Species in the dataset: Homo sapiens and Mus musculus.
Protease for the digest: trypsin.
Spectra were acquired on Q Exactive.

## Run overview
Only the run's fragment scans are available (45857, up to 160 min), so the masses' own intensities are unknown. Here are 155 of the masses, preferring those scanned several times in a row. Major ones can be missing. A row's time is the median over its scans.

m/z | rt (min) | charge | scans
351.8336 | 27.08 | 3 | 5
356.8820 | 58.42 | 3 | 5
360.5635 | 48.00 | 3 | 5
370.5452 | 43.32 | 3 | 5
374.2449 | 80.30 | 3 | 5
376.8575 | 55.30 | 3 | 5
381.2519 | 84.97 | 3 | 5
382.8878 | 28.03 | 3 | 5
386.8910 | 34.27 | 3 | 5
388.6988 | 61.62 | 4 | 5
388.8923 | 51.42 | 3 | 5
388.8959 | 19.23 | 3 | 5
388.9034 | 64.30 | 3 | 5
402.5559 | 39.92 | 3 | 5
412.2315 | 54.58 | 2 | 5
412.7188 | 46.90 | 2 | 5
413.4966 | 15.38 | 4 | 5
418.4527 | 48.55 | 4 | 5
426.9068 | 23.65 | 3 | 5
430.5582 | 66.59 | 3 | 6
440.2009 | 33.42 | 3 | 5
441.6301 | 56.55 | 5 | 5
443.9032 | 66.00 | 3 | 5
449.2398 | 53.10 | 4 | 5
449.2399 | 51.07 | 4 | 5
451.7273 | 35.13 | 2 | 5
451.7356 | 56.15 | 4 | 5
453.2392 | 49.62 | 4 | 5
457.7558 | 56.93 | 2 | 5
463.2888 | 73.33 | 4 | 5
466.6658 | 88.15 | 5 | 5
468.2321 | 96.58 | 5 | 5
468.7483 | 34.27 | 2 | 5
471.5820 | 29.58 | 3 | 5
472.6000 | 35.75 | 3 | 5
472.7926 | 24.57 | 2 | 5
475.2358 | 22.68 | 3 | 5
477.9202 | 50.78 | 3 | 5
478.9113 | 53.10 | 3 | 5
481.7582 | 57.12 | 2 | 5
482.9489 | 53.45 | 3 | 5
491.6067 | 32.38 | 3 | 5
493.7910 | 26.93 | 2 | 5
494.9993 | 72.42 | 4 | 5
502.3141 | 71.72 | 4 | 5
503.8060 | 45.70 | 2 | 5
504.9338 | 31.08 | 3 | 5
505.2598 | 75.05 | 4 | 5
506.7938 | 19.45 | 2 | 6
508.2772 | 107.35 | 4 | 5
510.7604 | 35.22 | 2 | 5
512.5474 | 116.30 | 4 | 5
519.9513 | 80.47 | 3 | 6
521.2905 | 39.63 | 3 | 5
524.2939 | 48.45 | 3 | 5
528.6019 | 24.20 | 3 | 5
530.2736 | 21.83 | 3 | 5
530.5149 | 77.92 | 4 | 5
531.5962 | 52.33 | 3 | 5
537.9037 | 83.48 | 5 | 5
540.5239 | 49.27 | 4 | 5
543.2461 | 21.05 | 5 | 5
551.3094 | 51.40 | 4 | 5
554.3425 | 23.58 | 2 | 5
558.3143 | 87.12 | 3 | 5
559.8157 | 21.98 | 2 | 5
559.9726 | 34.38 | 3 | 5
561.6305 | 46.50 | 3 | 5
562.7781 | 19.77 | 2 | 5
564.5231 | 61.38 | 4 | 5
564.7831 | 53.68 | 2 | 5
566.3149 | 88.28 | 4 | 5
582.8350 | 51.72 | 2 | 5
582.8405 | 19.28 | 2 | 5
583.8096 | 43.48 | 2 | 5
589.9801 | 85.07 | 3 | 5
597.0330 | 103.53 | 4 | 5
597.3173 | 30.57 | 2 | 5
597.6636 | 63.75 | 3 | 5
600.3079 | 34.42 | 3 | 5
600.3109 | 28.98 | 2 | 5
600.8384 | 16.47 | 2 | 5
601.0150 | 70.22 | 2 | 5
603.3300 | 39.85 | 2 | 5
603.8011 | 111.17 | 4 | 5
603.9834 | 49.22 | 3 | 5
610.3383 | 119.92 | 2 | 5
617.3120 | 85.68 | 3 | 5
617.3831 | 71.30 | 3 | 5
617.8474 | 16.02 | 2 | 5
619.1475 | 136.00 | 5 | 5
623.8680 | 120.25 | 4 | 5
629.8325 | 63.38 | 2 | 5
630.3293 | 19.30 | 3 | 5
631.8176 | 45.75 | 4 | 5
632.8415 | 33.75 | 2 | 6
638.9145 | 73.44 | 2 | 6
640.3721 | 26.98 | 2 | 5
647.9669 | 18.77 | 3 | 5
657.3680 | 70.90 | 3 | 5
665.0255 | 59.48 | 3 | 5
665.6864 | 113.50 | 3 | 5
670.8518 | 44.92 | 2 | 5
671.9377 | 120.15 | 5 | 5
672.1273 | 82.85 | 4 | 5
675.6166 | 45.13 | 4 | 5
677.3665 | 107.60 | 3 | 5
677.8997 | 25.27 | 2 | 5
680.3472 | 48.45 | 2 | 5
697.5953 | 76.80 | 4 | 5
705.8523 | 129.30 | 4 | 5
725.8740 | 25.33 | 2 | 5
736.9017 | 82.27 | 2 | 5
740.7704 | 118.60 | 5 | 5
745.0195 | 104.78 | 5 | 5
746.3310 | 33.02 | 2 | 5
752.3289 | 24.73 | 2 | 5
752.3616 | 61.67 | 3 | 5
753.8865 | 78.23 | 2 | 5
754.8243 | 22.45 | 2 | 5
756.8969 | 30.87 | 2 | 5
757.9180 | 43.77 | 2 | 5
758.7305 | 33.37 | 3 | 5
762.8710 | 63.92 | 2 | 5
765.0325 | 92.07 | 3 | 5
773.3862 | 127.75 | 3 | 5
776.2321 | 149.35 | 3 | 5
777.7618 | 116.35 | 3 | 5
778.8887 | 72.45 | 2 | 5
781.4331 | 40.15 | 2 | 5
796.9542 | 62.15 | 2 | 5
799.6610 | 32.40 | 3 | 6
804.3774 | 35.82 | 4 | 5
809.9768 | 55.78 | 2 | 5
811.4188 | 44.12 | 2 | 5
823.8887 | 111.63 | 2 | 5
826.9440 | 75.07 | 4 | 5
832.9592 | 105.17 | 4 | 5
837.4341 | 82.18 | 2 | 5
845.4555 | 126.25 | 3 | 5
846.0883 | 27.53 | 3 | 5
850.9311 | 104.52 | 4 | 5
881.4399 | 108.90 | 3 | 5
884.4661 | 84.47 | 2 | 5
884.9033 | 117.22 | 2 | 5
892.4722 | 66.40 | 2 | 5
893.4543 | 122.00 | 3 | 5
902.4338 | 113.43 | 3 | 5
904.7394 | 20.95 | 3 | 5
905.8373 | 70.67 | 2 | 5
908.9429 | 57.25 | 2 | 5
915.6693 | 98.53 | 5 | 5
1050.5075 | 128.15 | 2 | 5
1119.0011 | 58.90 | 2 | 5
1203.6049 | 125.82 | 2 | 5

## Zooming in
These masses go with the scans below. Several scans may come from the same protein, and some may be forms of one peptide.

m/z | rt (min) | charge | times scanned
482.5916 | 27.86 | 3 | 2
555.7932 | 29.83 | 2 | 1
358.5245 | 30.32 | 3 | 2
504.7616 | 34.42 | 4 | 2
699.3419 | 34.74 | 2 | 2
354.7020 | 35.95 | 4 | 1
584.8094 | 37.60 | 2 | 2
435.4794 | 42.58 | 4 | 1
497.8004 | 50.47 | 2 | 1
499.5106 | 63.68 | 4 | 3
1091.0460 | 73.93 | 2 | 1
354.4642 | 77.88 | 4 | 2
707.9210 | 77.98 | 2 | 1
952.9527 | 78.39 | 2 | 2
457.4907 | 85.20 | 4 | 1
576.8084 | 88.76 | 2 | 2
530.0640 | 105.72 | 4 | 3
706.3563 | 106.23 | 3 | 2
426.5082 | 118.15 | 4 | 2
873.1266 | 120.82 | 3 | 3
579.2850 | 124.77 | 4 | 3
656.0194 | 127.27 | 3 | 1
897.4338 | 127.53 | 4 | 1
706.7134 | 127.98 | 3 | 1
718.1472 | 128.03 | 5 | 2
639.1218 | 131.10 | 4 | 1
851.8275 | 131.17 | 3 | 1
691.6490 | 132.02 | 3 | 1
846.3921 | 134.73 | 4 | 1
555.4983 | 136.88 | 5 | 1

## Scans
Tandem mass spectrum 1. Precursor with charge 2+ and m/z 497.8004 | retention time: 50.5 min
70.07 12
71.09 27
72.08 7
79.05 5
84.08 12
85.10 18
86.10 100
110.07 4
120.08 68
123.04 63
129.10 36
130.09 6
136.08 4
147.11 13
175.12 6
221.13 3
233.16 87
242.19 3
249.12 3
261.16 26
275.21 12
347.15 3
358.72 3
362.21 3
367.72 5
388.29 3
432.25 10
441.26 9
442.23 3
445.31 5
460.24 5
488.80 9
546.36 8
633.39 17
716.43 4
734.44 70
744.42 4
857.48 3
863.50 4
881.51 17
Likeliest peptide: LFTSTGLKK (confidence 0.99)
Source protein: A-kinase anchor protein 12 (AKAP12, Q02952)
What each peak is:
imm. K-NH3 84.08
imm. L/I 86.10
imm. F 120.08
y1-H2O 129.10
y1-NH3 130.09
y1 147.11
internal FT-CO 221.13
a2 233.16
internal LK 242.19
internal FT 249.12
b2 261.16
y2 275.21
internal TSTG 347.15
y7-H2O 2+ 358.72
b3 362.21
y7 2+ 367.72
y3 388.29
y8-H2O 2+ 432.25
y8 2+ 441.26
y4 445.31
precursor-H2O 2+ 488.80
y5 546.36
y6 633.39
y7-H2O 716.43
y7 734.44
y8-H2O 863.50
y8 881.51

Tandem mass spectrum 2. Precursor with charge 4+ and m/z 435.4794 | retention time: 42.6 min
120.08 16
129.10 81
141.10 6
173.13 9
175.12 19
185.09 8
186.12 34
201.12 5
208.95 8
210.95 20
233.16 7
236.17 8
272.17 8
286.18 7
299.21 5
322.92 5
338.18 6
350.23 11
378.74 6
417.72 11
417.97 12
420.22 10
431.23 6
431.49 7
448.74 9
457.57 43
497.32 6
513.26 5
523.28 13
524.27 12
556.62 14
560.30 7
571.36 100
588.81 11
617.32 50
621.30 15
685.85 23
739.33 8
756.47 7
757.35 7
Likeliest peptide: APSIHGGSGGRGVSVSSAR (confidence 0.90)
Source protein: Keratin, type I cytoskeletal 19 (KRT19, P08727) (or a close relative)
What each peak is:
a2 141.10
y1 175.12
internal SIH 338.18
y18 4+ 417.72
y18 4+ 13C 417.97
y4 420.22
y15 3+ 457.57
y17 3+ 524.27
y18 3+ 556.62
y12 2+ 560.30
y13 2+ 588.81
y14 2+ 617.32
y15 2+ 685.85

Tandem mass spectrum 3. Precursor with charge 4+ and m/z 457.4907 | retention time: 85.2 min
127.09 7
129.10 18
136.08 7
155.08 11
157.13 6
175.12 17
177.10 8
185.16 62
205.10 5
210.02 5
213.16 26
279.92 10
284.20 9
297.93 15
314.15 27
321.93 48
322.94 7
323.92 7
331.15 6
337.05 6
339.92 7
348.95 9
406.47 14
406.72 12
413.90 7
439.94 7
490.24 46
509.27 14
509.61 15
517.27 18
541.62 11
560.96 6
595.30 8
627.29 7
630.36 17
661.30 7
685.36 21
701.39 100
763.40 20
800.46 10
Likeliest peptide: FGPGVAFRAPSIHGGSGGR (confidence 0.90)
Source protein: Keratin, type I cytoskeletal 19 (KRT19, P08727) (or a close relative)
What each peak is:
y1 175.12
a2 177.10
b2 205.10
y7 2+ 314.15
y17 4+ 406.47
y17 4+ 13C 406.72
y6 490.24
y16 3+ 509.27
y16 3+ 13C 509.61
y17 3+ 541.62
y7 627.29
y14 2+ 685.36
y16 2+ 763.40

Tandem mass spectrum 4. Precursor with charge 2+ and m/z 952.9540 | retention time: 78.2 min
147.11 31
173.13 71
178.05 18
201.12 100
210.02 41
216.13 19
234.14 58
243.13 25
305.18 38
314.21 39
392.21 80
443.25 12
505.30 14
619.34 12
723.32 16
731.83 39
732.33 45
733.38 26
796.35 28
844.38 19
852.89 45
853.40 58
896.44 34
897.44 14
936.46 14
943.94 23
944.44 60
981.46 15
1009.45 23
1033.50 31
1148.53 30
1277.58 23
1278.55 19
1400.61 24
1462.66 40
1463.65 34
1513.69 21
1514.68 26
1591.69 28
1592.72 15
Likeliest peptide: SLLEGQEDHYNNLSASK (confidence 0.99)
Source protein: Keratin, type I cytoskeletal 19 (KRT19, P08727) (or a close relative)
What each peak is:
y1 147.11
a2 173.13
b2 201.12
y2-H2O 216.13
y2 234.14
internal LE 243.13
y3 305.18
b3 314.21
y4 392.21
b4 443.25
y5 505.30
y6 619.34
y13-NH3 2+ 723.32
y13 2+ 731.83
y13 2+ 13C 732.33
y7 733.38
y14 2+ 796.35
y15-NH3 2+ 844.38
y15 2+ 852.89
y15 2+ 13C 853.40
y8 896.44
precursor-H2O 2+ 943.94
precursor-NH3 2+ 944.44
a9 981.46
b9 1009.45
y9 1033.50
y10 1148.53
y11 1277.58
b12 1400.61
y13 1462.66
b13 1513.69
b13 13C 1514.68
y14 1591.69

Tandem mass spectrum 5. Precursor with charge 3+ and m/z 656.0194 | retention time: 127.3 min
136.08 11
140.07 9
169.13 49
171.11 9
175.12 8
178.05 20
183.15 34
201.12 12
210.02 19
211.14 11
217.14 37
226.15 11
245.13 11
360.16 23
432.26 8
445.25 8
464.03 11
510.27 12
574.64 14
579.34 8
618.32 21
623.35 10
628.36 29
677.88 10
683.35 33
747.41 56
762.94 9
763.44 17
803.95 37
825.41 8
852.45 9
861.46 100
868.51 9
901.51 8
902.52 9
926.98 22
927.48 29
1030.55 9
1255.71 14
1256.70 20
Likeliest peptide: LMDIKSRLEQEIATYR (confidence 0.99)
Source protein: Keratin, type I cytoskeletal 19 (KRT19, P08727) (or a close relative)
What each peak is:
imm. Y 136.08
y1 175.12
a2 217.14
b2 245.13
b3 360.16
y4 510.27
y14 3+ 574.64
y15 3+ 618.32
y5 623.35
y11 2+ 683.35
y12 2+ 747.41
y13 2+ 803.95
y14-H2O 2+ 852.45
y14 2+ 861.46
y15 2+ 926.98
y15 2+ 13C 927.48

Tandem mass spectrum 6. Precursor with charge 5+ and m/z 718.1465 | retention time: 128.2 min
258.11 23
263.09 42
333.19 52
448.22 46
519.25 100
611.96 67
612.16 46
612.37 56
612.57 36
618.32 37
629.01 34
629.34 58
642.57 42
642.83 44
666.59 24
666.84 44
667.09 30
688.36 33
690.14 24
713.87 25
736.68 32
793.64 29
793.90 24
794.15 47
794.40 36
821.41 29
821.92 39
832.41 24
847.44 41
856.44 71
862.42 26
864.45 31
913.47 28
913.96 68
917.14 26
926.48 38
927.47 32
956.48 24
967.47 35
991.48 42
Likeliest peptide: SAEQPEQKAATEVSKELSESQVHMMAAAVADGTR (confidence 0.60)
Source protein: A-kinase anchor protein 12 (AKAP12, Q02952), if the peptide is right
What each peak is:
y3 333.19
y4 448.22
y5 519.25
y6 618.32
b17 2+ 913.96

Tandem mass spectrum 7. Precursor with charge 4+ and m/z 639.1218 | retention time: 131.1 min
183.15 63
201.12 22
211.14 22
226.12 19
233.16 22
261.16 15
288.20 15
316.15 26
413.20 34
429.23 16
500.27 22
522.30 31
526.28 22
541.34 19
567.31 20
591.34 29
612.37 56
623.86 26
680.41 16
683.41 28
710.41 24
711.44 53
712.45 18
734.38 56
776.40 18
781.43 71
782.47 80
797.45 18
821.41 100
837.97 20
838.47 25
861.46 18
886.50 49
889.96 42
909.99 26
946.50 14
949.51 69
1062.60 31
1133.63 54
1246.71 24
Likeliest peptide: VAAKLEVAPISDIIAIKSPDTFVR (confidence 0.99)
Source protein: Electron transfer flavoprotein subunit alpha, mitochondrial (ETFA, P13804)
What each peak is:
internal PI-CO 183.15
internal IS 201.12
internal PI 211.14
b5-H2O 2+ 233.16
internal ISD 316.15
internal ISDI 429.23
y4 522.30
internal PISDI 526.28
y10 2+ 567.31
y16 3+ 591.34
b6 612.37
y11 2+ 623.86
y12 2+ 680.41
b7 711.44
y6 734.38
y14 2+ 781.43
b8 782.47
y7 821.41
y15 2+ 837.97
y15 2+ 13C 838.47
y16 2+ 886.50
y8 949.51
y9 1062.60
y10 1133.63
y11 1246.71

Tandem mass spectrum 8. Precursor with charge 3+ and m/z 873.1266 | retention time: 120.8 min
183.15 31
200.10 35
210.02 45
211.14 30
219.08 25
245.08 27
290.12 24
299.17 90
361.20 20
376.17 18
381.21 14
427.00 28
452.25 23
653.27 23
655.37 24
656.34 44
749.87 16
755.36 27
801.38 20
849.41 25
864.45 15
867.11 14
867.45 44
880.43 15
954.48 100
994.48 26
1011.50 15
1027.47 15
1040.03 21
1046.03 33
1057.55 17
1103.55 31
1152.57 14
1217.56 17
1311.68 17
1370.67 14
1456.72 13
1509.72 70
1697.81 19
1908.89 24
Likeliest peptide: unassigned

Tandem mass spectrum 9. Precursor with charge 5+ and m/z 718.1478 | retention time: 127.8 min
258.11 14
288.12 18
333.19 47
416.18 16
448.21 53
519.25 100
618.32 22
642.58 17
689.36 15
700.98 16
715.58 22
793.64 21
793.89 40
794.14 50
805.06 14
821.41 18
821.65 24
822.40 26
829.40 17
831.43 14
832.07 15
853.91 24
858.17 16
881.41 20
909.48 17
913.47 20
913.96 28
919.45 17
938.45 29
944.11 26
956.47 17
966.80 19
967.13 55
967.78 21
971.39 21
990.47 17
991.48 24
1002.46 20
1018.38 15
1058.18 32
Likeliest peptide: SAEQPEQKAATEVSKELSESQVHMMAAAVADGTR (confidence 0.90)
Source protein: A-kinase anchor protein 12 (AKAP12, Q02952)
What each peak is:
b3 288.12
y3 333.19
b4 416.18
y4 448.21
y5 519.25
y6 618.32
y7 689.36
y9 831.43
b23 3+ 832.07
b17 2+ 913.96
b27 3+ 966.80
b27 3+ 13C 967.13
b28 3+ 990.47

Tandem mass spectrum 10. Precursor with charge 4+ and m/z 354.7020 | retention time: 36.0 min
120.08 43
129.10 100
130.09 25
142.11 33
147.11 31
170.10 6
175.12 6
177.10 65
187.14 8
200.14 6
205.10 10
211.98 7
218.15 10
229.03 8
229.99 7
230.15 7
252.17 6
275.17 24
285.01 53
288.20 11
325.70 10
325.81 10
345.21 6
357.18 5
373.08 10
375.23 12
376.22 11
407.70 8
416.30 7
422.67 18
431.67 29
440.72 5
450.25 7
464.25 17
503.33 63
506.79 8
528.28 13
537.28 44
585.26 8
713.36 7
Likeliest peptide: LTKSDRPELTGAK (confidence 0.99)
Source protein: Electron transfer flavoprotein subunit alpha, mitochondrial (ETFA, P13804)
What each peak is:
y1-H2O 129.10
y1-NH3 130.09
y1 147.11
a2 187.14
y2-H2O 200.14
y2 218.15
y3 275.17
y4 376.22
b8 2+ 464.25
y10 2+ 537.28

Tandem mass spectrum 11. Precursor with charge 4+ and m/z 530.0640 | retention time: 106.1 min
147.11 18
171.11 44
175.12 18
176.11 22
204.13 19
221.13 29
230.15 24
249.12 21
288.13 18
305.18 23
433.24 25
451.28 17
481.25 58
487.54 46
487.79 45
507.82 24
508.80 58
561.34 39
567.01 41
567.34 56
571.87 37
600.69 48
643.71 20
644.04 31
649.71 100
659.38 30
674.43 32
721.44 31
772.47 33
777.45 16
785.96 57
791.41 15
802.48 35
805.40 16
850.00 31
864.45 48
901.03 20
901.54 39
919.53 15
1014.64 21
Likeliest peptide: GIFTKEDALKLVQLKQTGK (confidence 0.99)
Source protein: Pyruvate dehydrogenase protein X component, mitochondrial (PDHX, O00330)
What each peak is:
y1 147.11
b2 171.11
y2 204.13
internal FT-CO 221.13
internal TK 230.15
internal FT 249.12
y3 305.18
y4 433.24
y8 2+ 451.28
y17 4+ 487.54
y17 4+ 13C 487.79
y9 2+ 507.82
y5 561.34
y15 3+ 567.01
y15 3+ 13C 567.34
y10 2+ 571.87
y16 3+ 600.69
y17 3+ 649.71
y13 2+ 721.44
y14-NH3 2+ 777.45
y14 2+ 785.96
y7 802.48
y15 2+ 850.00
y8 901.54
y9 1014.64

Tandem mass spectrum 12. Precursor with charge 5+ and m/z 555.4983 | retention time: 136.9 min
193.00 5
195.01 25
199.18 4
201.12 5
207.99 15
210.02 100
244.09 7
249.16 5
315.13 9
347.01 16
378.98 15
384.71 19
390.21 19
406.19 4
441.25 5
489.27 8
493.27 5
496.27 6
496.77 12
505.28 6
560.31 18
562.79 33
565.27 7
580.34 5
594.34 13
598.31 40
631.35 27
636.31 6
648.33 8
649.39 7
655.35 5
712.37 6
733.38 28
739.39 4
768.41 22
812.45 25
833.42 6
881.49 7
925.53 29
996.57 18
Likeliest peptide: GLKSGENFKLLYDLADQLHAAVGASR (confidence 0.99)
Source protein: Electron transfer flavoprotein subunit alpha, mitochondrial (ETFA, P13804)
What each peak is:
internal EN 244.09
internal ADQ 315.13
y8 2+ 384.71
y4 390.21
y9 2+ 441.25
y5 489.27
y10-H2O 2+ 496.27
y10-NH3 2+ 496.77
y10 2+ 505.28
y6 560.31
y11 2+ 562.79
b11 2+ 594.34
y12 2+ 598.31
y7 631.35
y14 2+ 712.37
b13 2+ 733.38
y8 768.41
b8 833.42
y9 881.49

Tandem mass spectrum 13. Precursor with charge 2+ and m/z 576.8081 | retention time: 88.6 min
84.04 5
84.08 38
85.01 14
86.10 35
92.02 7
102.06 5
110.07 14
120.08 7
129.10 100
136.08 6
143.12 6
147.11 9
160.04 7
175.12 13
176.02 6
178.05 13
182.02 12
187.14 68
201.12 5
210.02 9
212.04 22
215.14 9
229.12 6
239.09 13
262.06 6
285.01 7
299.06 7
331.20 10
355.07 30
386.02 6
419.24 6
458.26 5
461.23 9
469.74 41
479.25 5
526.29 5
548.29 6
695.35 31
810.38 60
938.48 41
Likeliest peptide: TLKDFEMIR (confidence 0.99)
Source protein: Mitochondrial intermediate peptidase (MIPEP, Q99797)
What each peak is:
imm. E-H2O 84.04
imm. K-NH3 84.08
imm. L/I 86.10
imm. E 102.06
imm. F 120.08
y1 175.12
a2 187.14
b2 215.14
y3 419.24
b4 458.26
y7-NH3 2+ 461.23
y7 2+ 469.74
y8 2+ 526.29
y4 548.29
y5 695.35
y6 810.38
y7 938.48

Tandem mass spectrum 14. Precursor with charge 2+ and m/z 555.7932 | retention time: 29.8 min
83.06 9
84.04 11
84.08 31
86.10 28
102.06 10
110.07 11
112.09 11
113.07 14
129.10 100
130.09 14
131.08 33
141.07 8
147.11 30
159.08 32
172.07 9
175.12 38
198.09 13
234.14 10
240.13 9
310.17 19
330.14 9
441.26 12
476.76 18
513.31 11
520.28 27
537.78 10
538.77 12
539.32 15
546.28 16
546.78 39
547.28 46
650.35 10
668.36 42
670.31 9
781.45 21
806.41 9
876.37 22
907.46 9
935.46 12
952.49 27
Likeliest peptide: ASGNLETKYK (confidence 0.99)
Source protein: Non-selective voltage-gated ion channel VDAC3 (VDAC3, Q9Y277)
What each peak is:
imm. E-H2O 84.04
imm. K-NH3 84.08
imm. L/I 86.10
imm. E 102.06
y1-H2O 129.10
y1-NH3 130.09
a2 131.08
b2-H2O 141.07
y1 147.11
b2 159.08
internal GN 172.07
b3-H2O 198.09
y2 310.17
b4 330.14
y8 2+ 476.76
y9 2+ 520.28
y4 539.32
precursor-H2O 2+ 546.78
precursor-NH3 2+ 547.28
y5-H2O 650.35
y5 668.36
y6 781.45
y8 952.49

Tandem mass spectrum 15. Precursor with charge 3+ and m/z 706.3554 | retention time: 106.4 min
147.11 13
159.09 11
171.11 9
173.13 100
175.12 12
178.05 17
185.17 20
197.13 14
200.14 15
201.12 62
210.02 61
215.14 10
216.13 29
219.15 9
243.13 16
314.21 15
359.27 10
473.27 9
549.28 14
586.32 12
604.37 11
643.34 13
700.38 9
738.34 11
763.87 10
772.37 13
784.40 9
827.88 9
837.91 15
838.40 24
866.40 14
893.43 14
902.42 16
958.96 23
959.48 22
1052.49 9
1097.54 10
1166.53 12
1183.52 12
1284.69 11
Compared with scan 4, this peptide measures about 212.15 Da heavier. The peaks in common include scan 4's b2 and b3. Shifted by that mass, divided by the ion's charge: that scan's y1 to 359.27 (y3 here), y4 to 604.37 (y6 here), y13 2+ to 837.91 (y15 2+ here), y14 2+ to 902.42 (y16 2+ here), y15 2+ to 958.96 (y17 2+ here).
Likeliest peptide: SLLEGQEDHYNNLSASKVL (confidence 0.90)
Source protein: Keratin, type I cytoskeletal 19 (KRT19, P08727) (or a close relative)
What each peak is:
a2 173.13
b2 201.12
y4-NH3 2+ 215.14
internal SK 216.13
internal LE 243.13
b3 314.21
y3 359.27
y9 2+ 473.27
y6 604.37
b15-NH3 2+ 827.88
y15 2+ 837.91
y15 2+ 13C 838.40
y16-H2O 2+ 893.43
y16 2+ 902.42
y17 2+ 958.96

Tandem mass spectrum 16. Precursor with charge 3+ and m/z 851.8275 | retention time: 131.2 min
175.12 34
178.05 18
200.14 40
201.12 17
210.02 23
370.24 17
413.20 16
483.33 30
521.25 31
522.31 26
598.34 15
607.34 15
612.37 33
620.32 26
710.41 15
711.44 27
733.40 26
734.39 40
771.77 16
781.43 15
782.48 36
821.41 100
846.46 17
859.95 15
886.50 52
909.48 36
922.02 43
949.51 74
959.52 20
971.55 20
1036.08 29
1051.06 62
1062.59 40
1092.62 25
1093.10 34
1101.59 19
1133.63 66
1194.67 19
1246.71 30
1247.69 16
Same neutral mass as scan 7, in a different charge state and at about the same time. Shared peaks include scan 7's y6, y7, y8, y9, y10, y11, y14 2+ and y16 2+.
Likeliest peptide: VAAKLEVAPISDIIAIKSPDTFVR (confidence 0.99)
Source protein: Electron transfer flavoprotein subunit alpha, mitochondrial (ETFA, P13804)
What each peak is:
y1 175.12
internal AK 200.14
internal IS 201.12
b4 370.24
internal PISD 413.20
b5 483.33
y4 522.31
b6 612.37
b7 711.44
y6 734.39
y14 2+ 781.43
b8 782.48
y7 821.41
y16 2+ 886.50
y17 2+ 922.02
y8 949.51
y18 2+ 971.55
y19 2+ 1036.08
y9 1062.59
y20 2+ 1092.62
y10 1133.63
b12 1194.67
y11 1246.71

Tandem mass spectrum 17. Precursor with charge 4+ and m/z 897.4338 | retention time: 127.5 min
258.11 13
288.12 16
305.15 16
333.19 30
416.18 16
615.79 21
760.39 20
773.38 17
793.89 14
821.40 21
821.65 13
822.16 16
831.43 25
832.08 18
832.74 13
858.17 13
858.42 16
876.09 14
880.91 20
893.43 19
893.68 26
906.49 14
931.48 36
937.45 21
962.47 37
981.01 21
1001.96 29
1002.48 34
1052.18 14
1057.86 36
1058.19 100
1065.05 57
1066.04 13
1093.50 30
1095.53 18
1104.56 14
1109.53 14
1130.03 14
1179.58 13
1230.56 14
Same neutral mass as scan 9, at another charge and at about the same time. Shared peaks include that scan's b3, b4, b23 3+, y3 and y9.
Likeliest peptide: SAEQPEQKAATEVSKELSESQVHMMAAAVADGTR (confidence 0.90)
Source protein: A-kinase anchor protein 12 (AKAP12, Q02952)
What each peak is:
b3 288.12
y3 333.19
b4 416.18
y12 2+ 615.79
y8 760.39
y9 831.43
b23 3+ 832.08
y17 2+ 880.91
y18 2+ 937.45
y10 962.47
y19 2+ 1001.96
y30 3+ 1057.86
y30 3+ 13C 1058.19
y11 1093.50
y21 2+ 1109.53
y12 1230.56

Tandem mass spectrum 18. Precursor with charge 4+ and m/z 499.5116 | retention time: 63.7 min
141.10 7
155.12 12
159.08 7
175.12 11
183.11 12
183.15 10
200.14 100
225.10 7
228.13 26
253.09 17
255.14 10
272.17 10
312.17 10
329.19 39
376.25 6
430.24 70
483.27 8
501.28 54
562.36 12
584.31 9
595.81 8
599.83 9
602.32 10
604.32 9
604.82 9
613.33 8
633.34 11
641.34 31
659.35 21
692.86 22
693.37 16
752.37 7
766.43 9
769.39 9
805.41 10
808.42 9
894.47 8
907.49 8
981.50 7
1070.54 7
Likeliest peptide: NILEKHSLDASQGTATGPR (confidence 0.99)
Source protein: Pyruvate dehydrogenase protein X component, mitochondrial (PDHX, O00330)
What each peak is:
internal AS 159.08
y1 175.12
a2 200.14
internal HS 225.10
b2 228.13
y2-NH3 255.14
y2 272.17
y3-NH3 312.17
y3 329.19
y4 430.24
y5-H2O 483.27
y5 501.28
y6-H2O 584.31
b11-H2O 2+ 595.81
y6 602.32
b11 2+ 604.82
y7-H2O 641.34
y7 659.35
y8-H2O 769.39

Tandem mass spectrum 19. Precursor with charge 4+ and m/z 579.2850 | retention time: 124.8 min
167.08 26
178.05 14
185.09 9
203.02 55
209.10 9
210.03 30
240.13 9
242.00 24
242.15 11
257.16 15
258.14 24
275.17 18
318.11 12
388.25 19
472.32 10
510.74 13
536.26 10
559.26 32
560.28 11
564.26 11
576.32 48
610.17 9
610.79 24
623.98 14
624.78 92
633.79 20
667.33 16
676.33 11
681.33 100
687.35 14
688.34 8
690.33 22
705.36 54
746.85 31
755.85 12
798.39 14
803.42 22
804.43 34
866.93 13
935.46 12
Likeliest peptide: EMLAHGGGREPMLMVEGMLQK (confidence 0.90)
Source protein: Mitochondrial intermediate peptidase (MIPEP, Q99797)
What each peak is:
internal AH 209.10
internal LQ 242.15
y2-H2O 257.16
y2-NH3 258.14
y2 275.17
internal EGM 318.11
y3 388.25
b10-H2O 2+ 510.74
b11-H2O 2+ 559.26
b5-H2O 564.26
y5 576.32
y17 3+ 623.98
b12-H2O 2+ 624.78
b12 2+ 633.79
b13-H2O 2+ 681.33
y6-H2O 687.35
b13 2+ 690.33
y6 705.36
b14-H2O 2+ 746.85
b14 2+ 755.85
y7 804.43
y16 2+ 866.93
y8 935.46

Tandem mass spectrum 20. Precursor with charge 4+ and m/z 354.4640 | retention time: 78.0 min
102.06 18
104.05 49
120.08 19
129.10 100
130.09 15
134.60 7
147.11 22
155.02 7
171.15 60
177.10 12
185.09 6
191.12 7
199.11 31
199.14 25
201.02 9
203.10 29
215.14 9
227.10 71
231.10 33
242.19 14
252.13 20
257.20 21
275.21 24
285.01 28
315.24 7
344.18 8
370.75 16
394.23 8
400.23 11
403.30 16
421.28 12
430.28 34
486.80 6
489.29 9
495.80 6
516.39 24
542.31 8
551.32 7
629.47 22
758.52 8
Likeliest peptide: VVPEMTEILKKK (confidence 0.99)
Source protein: Electron transfer flavoprotein subunit alpha, mitochondrial (ETFA, P13804)
What each peak is:
imm. E 102.06
imm. M 104.05
y1-H2O 129.10
y1-NH3 130.09
y1 147.11
a2 171.15
internal PE-CO 199.11
b2 199.14
internal TE-CO 203.10
internal PE 227.10
internal TE 231.10
internal LK 242.19
y2-H2O 257.20
y2 275.21
y5 2+ 315.24
internal TEI 344.18
y6-H2O 2+ 370.75
y3 403.30
y7-H2O 2+ 421.28
y7 2+ 430.28
y8-H2O 2+ 486.80
y8 2+ 495.80
y4 516.39
y9-H2O 2+ 551.32
y5 629.47
y6 758.52

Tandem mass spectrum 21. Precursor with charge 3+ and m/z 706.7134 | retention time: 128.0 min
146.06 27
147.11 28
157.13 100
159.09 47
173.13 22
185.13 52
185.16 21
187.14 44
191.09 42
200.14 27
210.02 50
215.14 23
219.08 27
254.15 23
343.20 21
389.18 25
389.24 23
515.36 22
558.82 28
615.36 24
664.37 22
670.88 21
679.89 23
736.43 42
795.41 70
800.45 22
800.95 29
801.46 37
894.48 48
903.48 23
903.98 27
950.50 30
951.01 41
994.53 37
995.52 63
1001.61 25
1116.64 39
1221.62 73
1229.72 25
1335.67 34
Likeliest peptide: ALQGTIAKNPETVMQFLEK (confidence 0.99)
Source protein: Mitochondrial intermediate peptidase (MIPEP, Q99797)
What each peak is:
y1 147.11
a2 157.13
b2 185.13
internal GTIA 343.20
y3 389.24
y5 664.37
y6 795.41
y7 894.48
y16 2+ 903.48
y16 2+ 13C 903.98
y8 995.52
y10 1221.62
y11 1335.67

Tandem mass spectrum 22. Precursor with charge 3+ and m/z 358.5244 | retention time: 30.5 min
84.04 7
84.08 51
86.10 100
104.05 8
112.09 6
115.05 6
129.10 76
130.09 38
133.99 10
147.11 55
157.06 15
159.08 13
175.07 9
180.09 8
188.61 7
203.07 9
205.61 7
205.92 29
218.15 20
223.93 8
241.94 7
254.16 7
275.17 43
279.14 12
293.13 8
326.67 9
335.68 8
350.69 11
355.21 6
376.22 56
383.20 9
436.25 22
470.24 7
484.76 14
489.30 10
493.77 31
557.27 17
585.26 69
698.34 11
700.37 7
Against scan 10, the neutral mass is about 342.23 Da lighter. Shared peaks include that scan's y1, y2, y3 and y4. Shifted by that mass, divided by the ion's charge: that scan's b8 2+ to 293.13 (b5 2+ here).
Likeliest peptide: SDRPELTGAK (confidence 0.99)
Source protein: Electron transfer flavoprotein subunit alpha, mitochondrial (ETFA, P13804)
What each peak is:
imm. E-H2O 84.04
imm. K-NH3 84.08
imm. L/I 86.10
imm. R-NH3 112.09
y1-H2O 129.10
y1-NH3 130.09
y1 147.11
internal TG 159.08
a2 175.07
b3 2+ 180.09
y4 2+ 188.61
b2 203.07
y2 218.15
internal RP 254.16
y3 275.17
b5 2+ 293.13
y4 376.22
internal RPE 383.20
y8 2+ 436.25
y9-H2O 2+ 484.76
y5 489.30
y9 2+ 493.77
a5 557.27
b5 585.26
b6 698.34

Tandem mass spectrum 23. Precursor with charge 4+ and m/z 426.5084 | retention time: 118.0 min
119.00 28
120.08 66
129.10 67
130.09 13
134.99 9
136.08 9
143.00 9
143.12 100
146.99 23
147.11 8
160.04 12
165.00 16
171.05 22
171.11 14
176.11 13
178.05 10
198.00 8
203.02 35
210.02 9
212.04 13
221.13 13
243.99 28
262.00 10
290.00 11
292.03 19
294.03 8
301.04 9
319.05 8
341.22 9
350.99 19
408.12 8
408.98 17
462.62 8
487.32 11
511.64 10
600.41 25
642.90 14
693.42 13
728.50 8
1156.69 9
Against scan 11, the neutral mass is about 414.22 Da lighter. Shared peaks include scan 11's b2 and y1. Shifted by that mass, divided by the ion's charge: scan 11's y8 to 487.32 (y4 here), y9 to 600.41 (y5 here), y15 2+ to 642.90 (y11 2+ here), y16 3+ to 462.62 (y12 3+ here), y17 3+ to 511.64 (y13 3+ here).
Likeliest peptide: GIFTKEDALKLVQLK (confidence 0.99)
Source protein: Pyruvate dehydrogenase protein X component, mitochondrial (PDHX, O00330)
What each peak is:
imm. F 120.08
y1-H2O 129.10
y1-NH3 130.09
a2 143.12
y1 147.11
b2 171.11
internal LVQ 341.22
y12 3+ 462.62
y4 487.32
y13 3+ 511.64
y5 600.41
y11 2+ 642.90
y12 2+ 693.42
y6 728.50
y10 1156.69

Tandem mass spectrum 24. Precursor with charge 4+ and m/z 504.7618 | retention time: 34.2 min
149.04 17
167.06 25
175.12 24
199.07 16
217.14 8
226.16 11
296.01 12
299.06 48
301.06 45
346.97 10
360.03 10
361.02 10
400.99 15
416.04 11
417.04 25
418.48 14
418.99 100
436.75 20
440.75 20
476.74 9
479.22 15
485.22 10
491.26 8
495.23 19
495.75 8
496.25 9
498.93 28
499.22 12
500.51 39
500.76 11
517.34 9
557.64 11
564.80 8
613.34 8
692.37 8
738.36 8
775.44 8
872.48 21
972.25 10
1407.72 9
Likeliest peptide: ESEPKQSTEKPEETLKR (confidence 0.90)
Source protein: A-kinase anchor protein 12 (AKAP12, Q02952)
What each peak is:
y1 175.12
b2-H2O 199.07
y14 4+ 418.48
y7 2+ 436.75
precursor-NH3 4+ 500.51
precursor-NH3 4+ 13C 500.76
y4 517.34
y14 3+ 557.64
y6 775.44
y7 872.48

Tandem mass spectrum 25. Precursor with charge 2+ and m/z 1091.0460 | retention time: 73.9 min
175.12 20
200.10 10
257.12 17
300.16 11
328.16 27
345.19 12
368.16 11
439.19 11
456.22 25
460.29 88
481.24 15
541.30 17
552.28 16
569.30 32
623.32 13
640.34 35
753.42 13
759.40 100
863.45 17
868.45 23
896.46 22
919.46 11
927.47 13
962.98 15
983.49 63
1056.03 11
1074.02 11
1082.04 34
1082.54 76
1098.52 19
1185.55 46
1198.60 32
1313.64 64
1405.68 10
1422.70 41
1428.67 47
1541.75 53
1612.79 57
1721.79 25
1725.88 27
Likeliest peptide: not identified

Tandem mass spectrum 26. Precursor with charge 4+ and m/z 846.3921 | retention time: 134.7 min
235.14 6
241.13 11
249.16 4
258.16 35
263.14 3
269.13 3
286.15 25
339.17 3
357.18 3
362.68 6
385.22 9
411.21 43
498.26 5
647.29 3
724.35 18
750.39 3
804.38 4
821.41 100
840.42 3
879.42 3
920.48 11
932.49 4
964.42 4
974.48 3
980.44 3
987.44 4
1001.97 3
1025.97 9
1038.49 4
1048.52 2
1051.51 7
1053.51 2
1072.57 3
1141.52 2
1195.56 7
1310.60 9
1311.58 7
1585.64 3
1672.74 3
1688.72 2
Likeliest peptide: WVVYTTEMN[Deamidated]GKNTFWDVDGSMVPPEWHR (confidence 0.40); or WVVYTTEMNGKNTFWDVDGSMVPPEWHR selected as M+1 (confidence 0.40); or WVVYTTEMNGKN[Deamidated]TFWDVDGSMVPPEWHR (confidence 0.10)
The 1 Da shift has two readings: isotope or deamidation.
Source protein: NADH dehydrogenase [ubiquinone] 1 alpha subcomplex subunit 12 (NDUFA12, Q9UI09)
What each peak is, assuming the first:
internal VY-CO 235.14
a2 258.16
internal VY 263.14
b2 286.15
y5 2+ 362.68
b3 385.22
y6 2+ 411.21
y3 498.26
b11-NH3 2+ 647.29
y5 724.35
b6 750.39
y6-NH3 804.38
y6 821.41
b7 879.42
y7 920.48
b16 2+ 987.44
y8 1051.51
y10 1195.56
b11 1310.60
b14 1672.74

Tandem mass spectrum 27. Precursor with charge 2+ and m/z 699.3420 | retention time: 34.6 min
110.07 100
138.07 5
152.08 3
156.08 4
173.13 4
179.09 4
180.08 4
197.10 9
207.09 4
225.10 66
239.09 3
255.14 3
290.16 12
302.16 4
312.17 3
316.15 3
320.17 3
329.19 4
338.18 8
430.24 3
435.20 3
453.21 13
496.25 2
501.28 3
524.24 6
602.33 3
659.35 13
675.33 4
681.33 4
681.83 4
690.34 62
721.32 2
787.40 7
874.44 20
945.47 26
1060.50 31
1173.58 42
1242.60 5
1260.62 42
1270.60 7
Compared with scan 18, this peptide measures about 597.35 Da lighter. Shared peaks include that scan's y3, y4, y5, y6 and y7.
Likeliest peptide: HSLDASQGTATGPR (confidence 0.99)
Source protein: Pyruvate dehydrogenase protein X component, mitochondrial (PDHX, O00330)
What each peak is:
imm. H 110.07
a2 197.10
b2-H2O 207.09
b2 225.10
y2-NH3 255.14
y3-NH3 312.17
internal SLD 316.15
b3-H2O 320.17
y3 329.19
b3 338.18
y4 430.24
b4-H2O 435.20
b4 453.21
a5 496.25
y5 501.28
b5 524.24
y6 602.33
y7 659.35
precursor-H2O 2+ 690.34
b7-H2O 721.32
y8 787.40
y9 874.44
y10 945.47
y11 1060.50
y12 1173.58
y13-H2O 1242.60
y13 1260.62

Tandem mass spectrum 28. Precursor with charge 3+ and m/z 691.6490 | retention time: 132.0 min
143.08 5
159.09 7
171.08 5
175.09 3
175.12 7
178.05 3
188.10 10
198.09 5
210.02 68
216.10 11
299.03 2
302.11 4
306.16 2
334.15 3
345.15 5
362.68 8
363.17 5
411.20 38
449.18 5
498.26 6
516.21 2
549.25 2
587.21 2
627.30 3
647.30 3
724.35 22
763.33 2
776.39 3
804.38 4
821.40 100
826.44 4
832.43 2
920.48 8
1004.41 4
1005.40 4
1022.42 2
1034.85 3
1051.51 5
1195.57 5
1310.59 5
Likeliest peptide: NTFWDVDGSMVPPEWHR (confidence 0.99)
Source protein: NADH dehydrogenase [ubiquinone] 1 alpha subcomplex subunit 12 (NDUFA12, Q9UI09)
What each peak is:
imm. W 159.09
y1 175.12
a2 188.10
b2-H2O 198.09
b2 216.10
internal WD 302.11
internal FW-CO 306.16
internal FW 334.15
b3-H2O 345.15
y5 2+ 362.68
b3 363.17
y6 2+ 411.20
internal FWD 449.18
y3 498.26
internal WDVD 516.21
b4 549.25
y4 627.30
internal PPEWH 647.30
y5 724.35
y6-NH3 804.38
y6 821.40
y7 920.48
b9-H2O 1004.41
b9-NH3 1005.40
b9 1022.42
y8 1051.51
y10 1195.57
y11 1310.59

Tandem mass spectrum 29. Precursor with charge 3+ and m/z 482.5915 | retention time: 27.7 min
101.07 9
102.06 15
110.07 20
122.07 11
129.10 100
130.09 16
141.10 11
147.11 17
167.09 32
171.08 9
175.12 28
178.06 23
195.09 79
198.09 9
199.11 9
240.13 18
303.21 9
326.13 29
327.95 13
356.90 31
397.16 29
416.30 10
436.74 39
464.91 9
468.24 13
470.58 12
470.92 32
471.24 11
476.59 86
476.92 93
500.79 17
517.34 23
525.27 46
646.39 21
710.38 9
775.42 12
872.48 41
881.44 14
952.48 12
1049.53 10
Relative to scan 24, this peptide measures about 570.27 Da lighter. The peaks in common include scan 24's y1, y4, y6, y7 and y7 2+.
Likeliest peptide: QSTEKPEETLKR (confidence 0.99)
Source protein: A-kinase anchor protein 12 (AKAP12, Q02952)
What each peak is:
a1 101.07
imm. E 102.06
y1 175.12
b2-H2O 198.09
y2 303.21
y3 416.30
y7 2+ 436.74
precursor-H2O 3+ 476.59
precursor-NH3 3+ 476.92
y8 2+ 500.79
y4 517.34
y5 646.39
y6 775.42
y7 872.48
Probably co-isolated: GHMAPAGNNKFSSK (3+, m/z 482.57): y1 147.11, b2 195.09, b3 326.13, b4 397.16, y4 468.24, y6 710.38, y8 881.44, y9 952.48, y10 1049.53

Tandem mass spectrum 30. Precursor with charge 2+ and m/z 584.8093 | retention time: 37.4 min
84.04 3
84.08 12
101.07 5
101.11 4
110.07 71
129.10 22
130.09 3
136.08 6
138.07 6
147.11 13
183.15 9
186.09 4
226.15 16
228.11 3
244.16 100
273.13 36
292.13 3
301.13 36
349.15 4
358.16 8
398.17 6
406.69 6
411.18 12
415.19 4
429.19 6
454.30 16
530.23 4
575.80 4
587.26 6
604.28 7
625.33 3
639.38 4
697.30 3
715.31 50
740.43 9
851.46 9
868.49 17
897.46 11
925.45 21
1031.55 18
Likeliest peptide: HYQTGQPLPK (confidence 0.99)
Source protein: Mitochondrial intermediate peptidase (MIPEP, Q99797)
What each peak is:
imm. Q-NH3 84.04
imm. K-NH3 84.08
imm. Q 101.07
imm. K 101.11
imm. H 110.07
y1-H2O 129.10
y1-NH3 130.09
imm. Y 136.08
y1 147.11
internal GQ 186.09
y2-H2O 226.15
y2 244.16
a2 273.13
internal YQ 292.13
b2 301.13
b6-H2O 2+ 349.15
b6 2+ 358.16
b7 2+ 406.69
b3-H2O 411.18
internal QTGQ 415.19
b3 429.19
y4 454.30
b4 530.23
precursor-H2O 2+ 575.80
b5 587.26
y6 639.38
b6-H2O 697.30
b6 715.31
y7 740.43
y8-NH3 851.46
y8 868.49
a8 897.46
b8 925.45
y9 1031.55

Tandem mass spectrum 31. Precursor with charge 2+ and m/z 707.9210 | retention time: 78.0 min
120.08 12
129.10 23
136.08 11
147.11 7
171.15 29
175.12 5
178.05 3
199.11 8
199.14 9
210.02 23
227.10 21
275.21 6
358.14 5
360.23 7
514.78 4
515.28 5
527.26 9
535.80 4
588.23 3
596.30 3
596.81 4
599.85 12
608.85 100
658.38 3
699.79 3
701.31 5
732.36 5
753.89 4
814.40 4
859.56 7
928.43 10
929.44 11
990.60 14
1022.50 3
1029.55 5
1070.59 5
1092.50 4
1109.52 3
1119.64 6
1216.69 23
The same neutral mass as scan 20, at another charge and at about the same time. Recurring here: that scan's b2, y1 and y2.
Likeliest peptide: VVPEMTEILKKK (confidence 0.99)
Source protein: Electron transfer flavoprotein subunit alpha, mitochondrial (ETFA, P13804)
What each peak is:
y1-H2O 129.10
y1 147.11
a2 171.15
internal PE-CO 199.11
b2 199.14
internal PE 227.10
y2 275.21
internal PEM 358.14
internal PEMTE 588.23
y10-H2O 2+ 599.85
y10 2+ 608.85
y11 2+ 658.38
internal PEMTEI 701.31
y7 859.56
y8 990.60
y9 1119.64
y10 1216.69

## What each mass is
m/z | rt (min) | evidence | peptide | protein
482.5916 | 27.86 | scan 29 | QSTEKPEETLKR | AKAP12
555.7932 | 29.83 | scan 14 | ASGNLETKYK | VDAC3
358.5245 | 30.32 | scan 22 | SDRPELTGAK | ETFA
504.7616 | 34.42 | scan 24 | ESEPKQSTEKPEETLKR | AKAP12
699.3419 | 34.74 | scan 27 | HSLDASQGTATGPR | PDHX
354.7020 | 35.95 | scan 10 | LTKSDRPELTGAK | ETFA
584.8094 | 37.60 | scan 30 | HYQTGQPLPK | MIPEP
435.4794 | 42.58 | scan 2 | APSIHGGSGGRGVSVSSAR | KRT19 (or a close relative)
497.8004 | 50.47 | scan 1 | LFTSTGLKK | AKAP12
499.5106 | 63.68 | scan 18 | NILEKHSLDASQGTATGPR | PDHX
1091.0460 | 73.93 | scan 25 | unknown | -
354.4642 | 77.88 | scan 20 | VVPEMTEILKKK | ETFA
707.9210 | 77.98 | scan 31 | VVPEMTEILKKK | ETFA
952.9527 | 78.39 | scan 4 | SLLEGQEDHYNNLSASK | KRT19 (or a close relative)
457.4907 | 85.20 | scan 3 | FGPGVAFRAPSIHGGSGGR | KRT19 (or a close relative)
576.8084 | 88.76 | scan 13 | TLKDFEMIR | MIPEP
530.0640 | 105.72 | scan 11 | GIFTKEDALKLVQLKQTGK | PDHX
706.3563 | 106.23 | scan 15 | SLLEGQEDHYNNLSASKVL | KRT19 (or a close relative)
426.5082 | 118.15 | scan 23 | GIFTKEDALKLVQLK | PDHX
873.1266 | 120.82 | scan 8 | unknown | -
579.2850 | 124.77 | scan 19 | EMLAHGGGREPMLMVEGMLQK | MIPEP
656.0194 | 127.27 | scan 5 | LMDIKSRLEQEIATYR | KRT19 (or a close relative)
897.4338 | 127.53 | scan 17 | SAEQPEQKAATEVSKELSESQVHMMAAAVADGTR | AKAP12
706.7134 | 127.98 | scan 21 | ALQGTIAKNPETVMQFLEK | MIPEP
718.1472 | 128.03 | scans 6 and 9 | SAEQPEQKAATEVSKELSESQVHMMAAAVADGTR | AKAP12
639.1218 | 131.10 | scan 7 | VAAKLEVAPISDIIAIKSPDTFVR | ETFA
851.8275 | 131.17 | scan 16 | VAAKLEVAPISDIIAIKSPDTFVR | ETFA
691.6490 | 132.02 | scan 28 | NTFWDVDGSMVPPEWHR | NDUFA12
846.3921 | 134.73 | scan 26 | WVVYTTEMN[Deamidated]GKNTFWDVDGSMVPPEWHR (uncertain) | NDUFA12
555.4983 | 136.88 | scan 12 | GLKSGENFKLLYDLADQLHAAVGASR | ETFA

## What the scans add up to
- Scans 1, 9, 17, 24 and 29: 4 peptides of A-kinase anchor protein 12 (AKAP12, Q02952). These scans cover residues 229-245, 519-527 and 868-901 of its 1782 residues. Scan 6 may belong here too.
- Scans 2, 3, 4, 5 and 15: 5 peptides of Keratin, type I cytoskeletal 19 (KRT19, P08727). These scans cover residues 25-51 and 366-400 of its 400 residues.
- Scans 7, 10, 12, 16, 20, 22 and 31: 5 peptides of Electron transfer flavoprotein subunit alpha, mitochondrial (ETFA, P13804). These scans cover residues 123-146, 204-216, 224-249 and 322-333 of its 333 residues.
- Scans 11, 18, 23 and 27: 4 peptides of Pyruvate dehydrogenase protein X component, mitochondrial (PDHX, O00330). These scans cover residues 190-227 of its 501 residues.
- Scans 13, 19, 21 and 30: 4 peptides of Mitochondrial intermediate peptidase (MIPEP, Q99797). These scans cover residues 305-323, 332-340, 546-555 and 666-686 of its 713 residues.
- Scans 26 and 28: 2 peptides of NADH dehydrogenase [ubiquinone] 1 alpha subcomplex subunit 12 (NDUFA12, Q9UI09). These scans cover residues 61-88 of its 145 residues.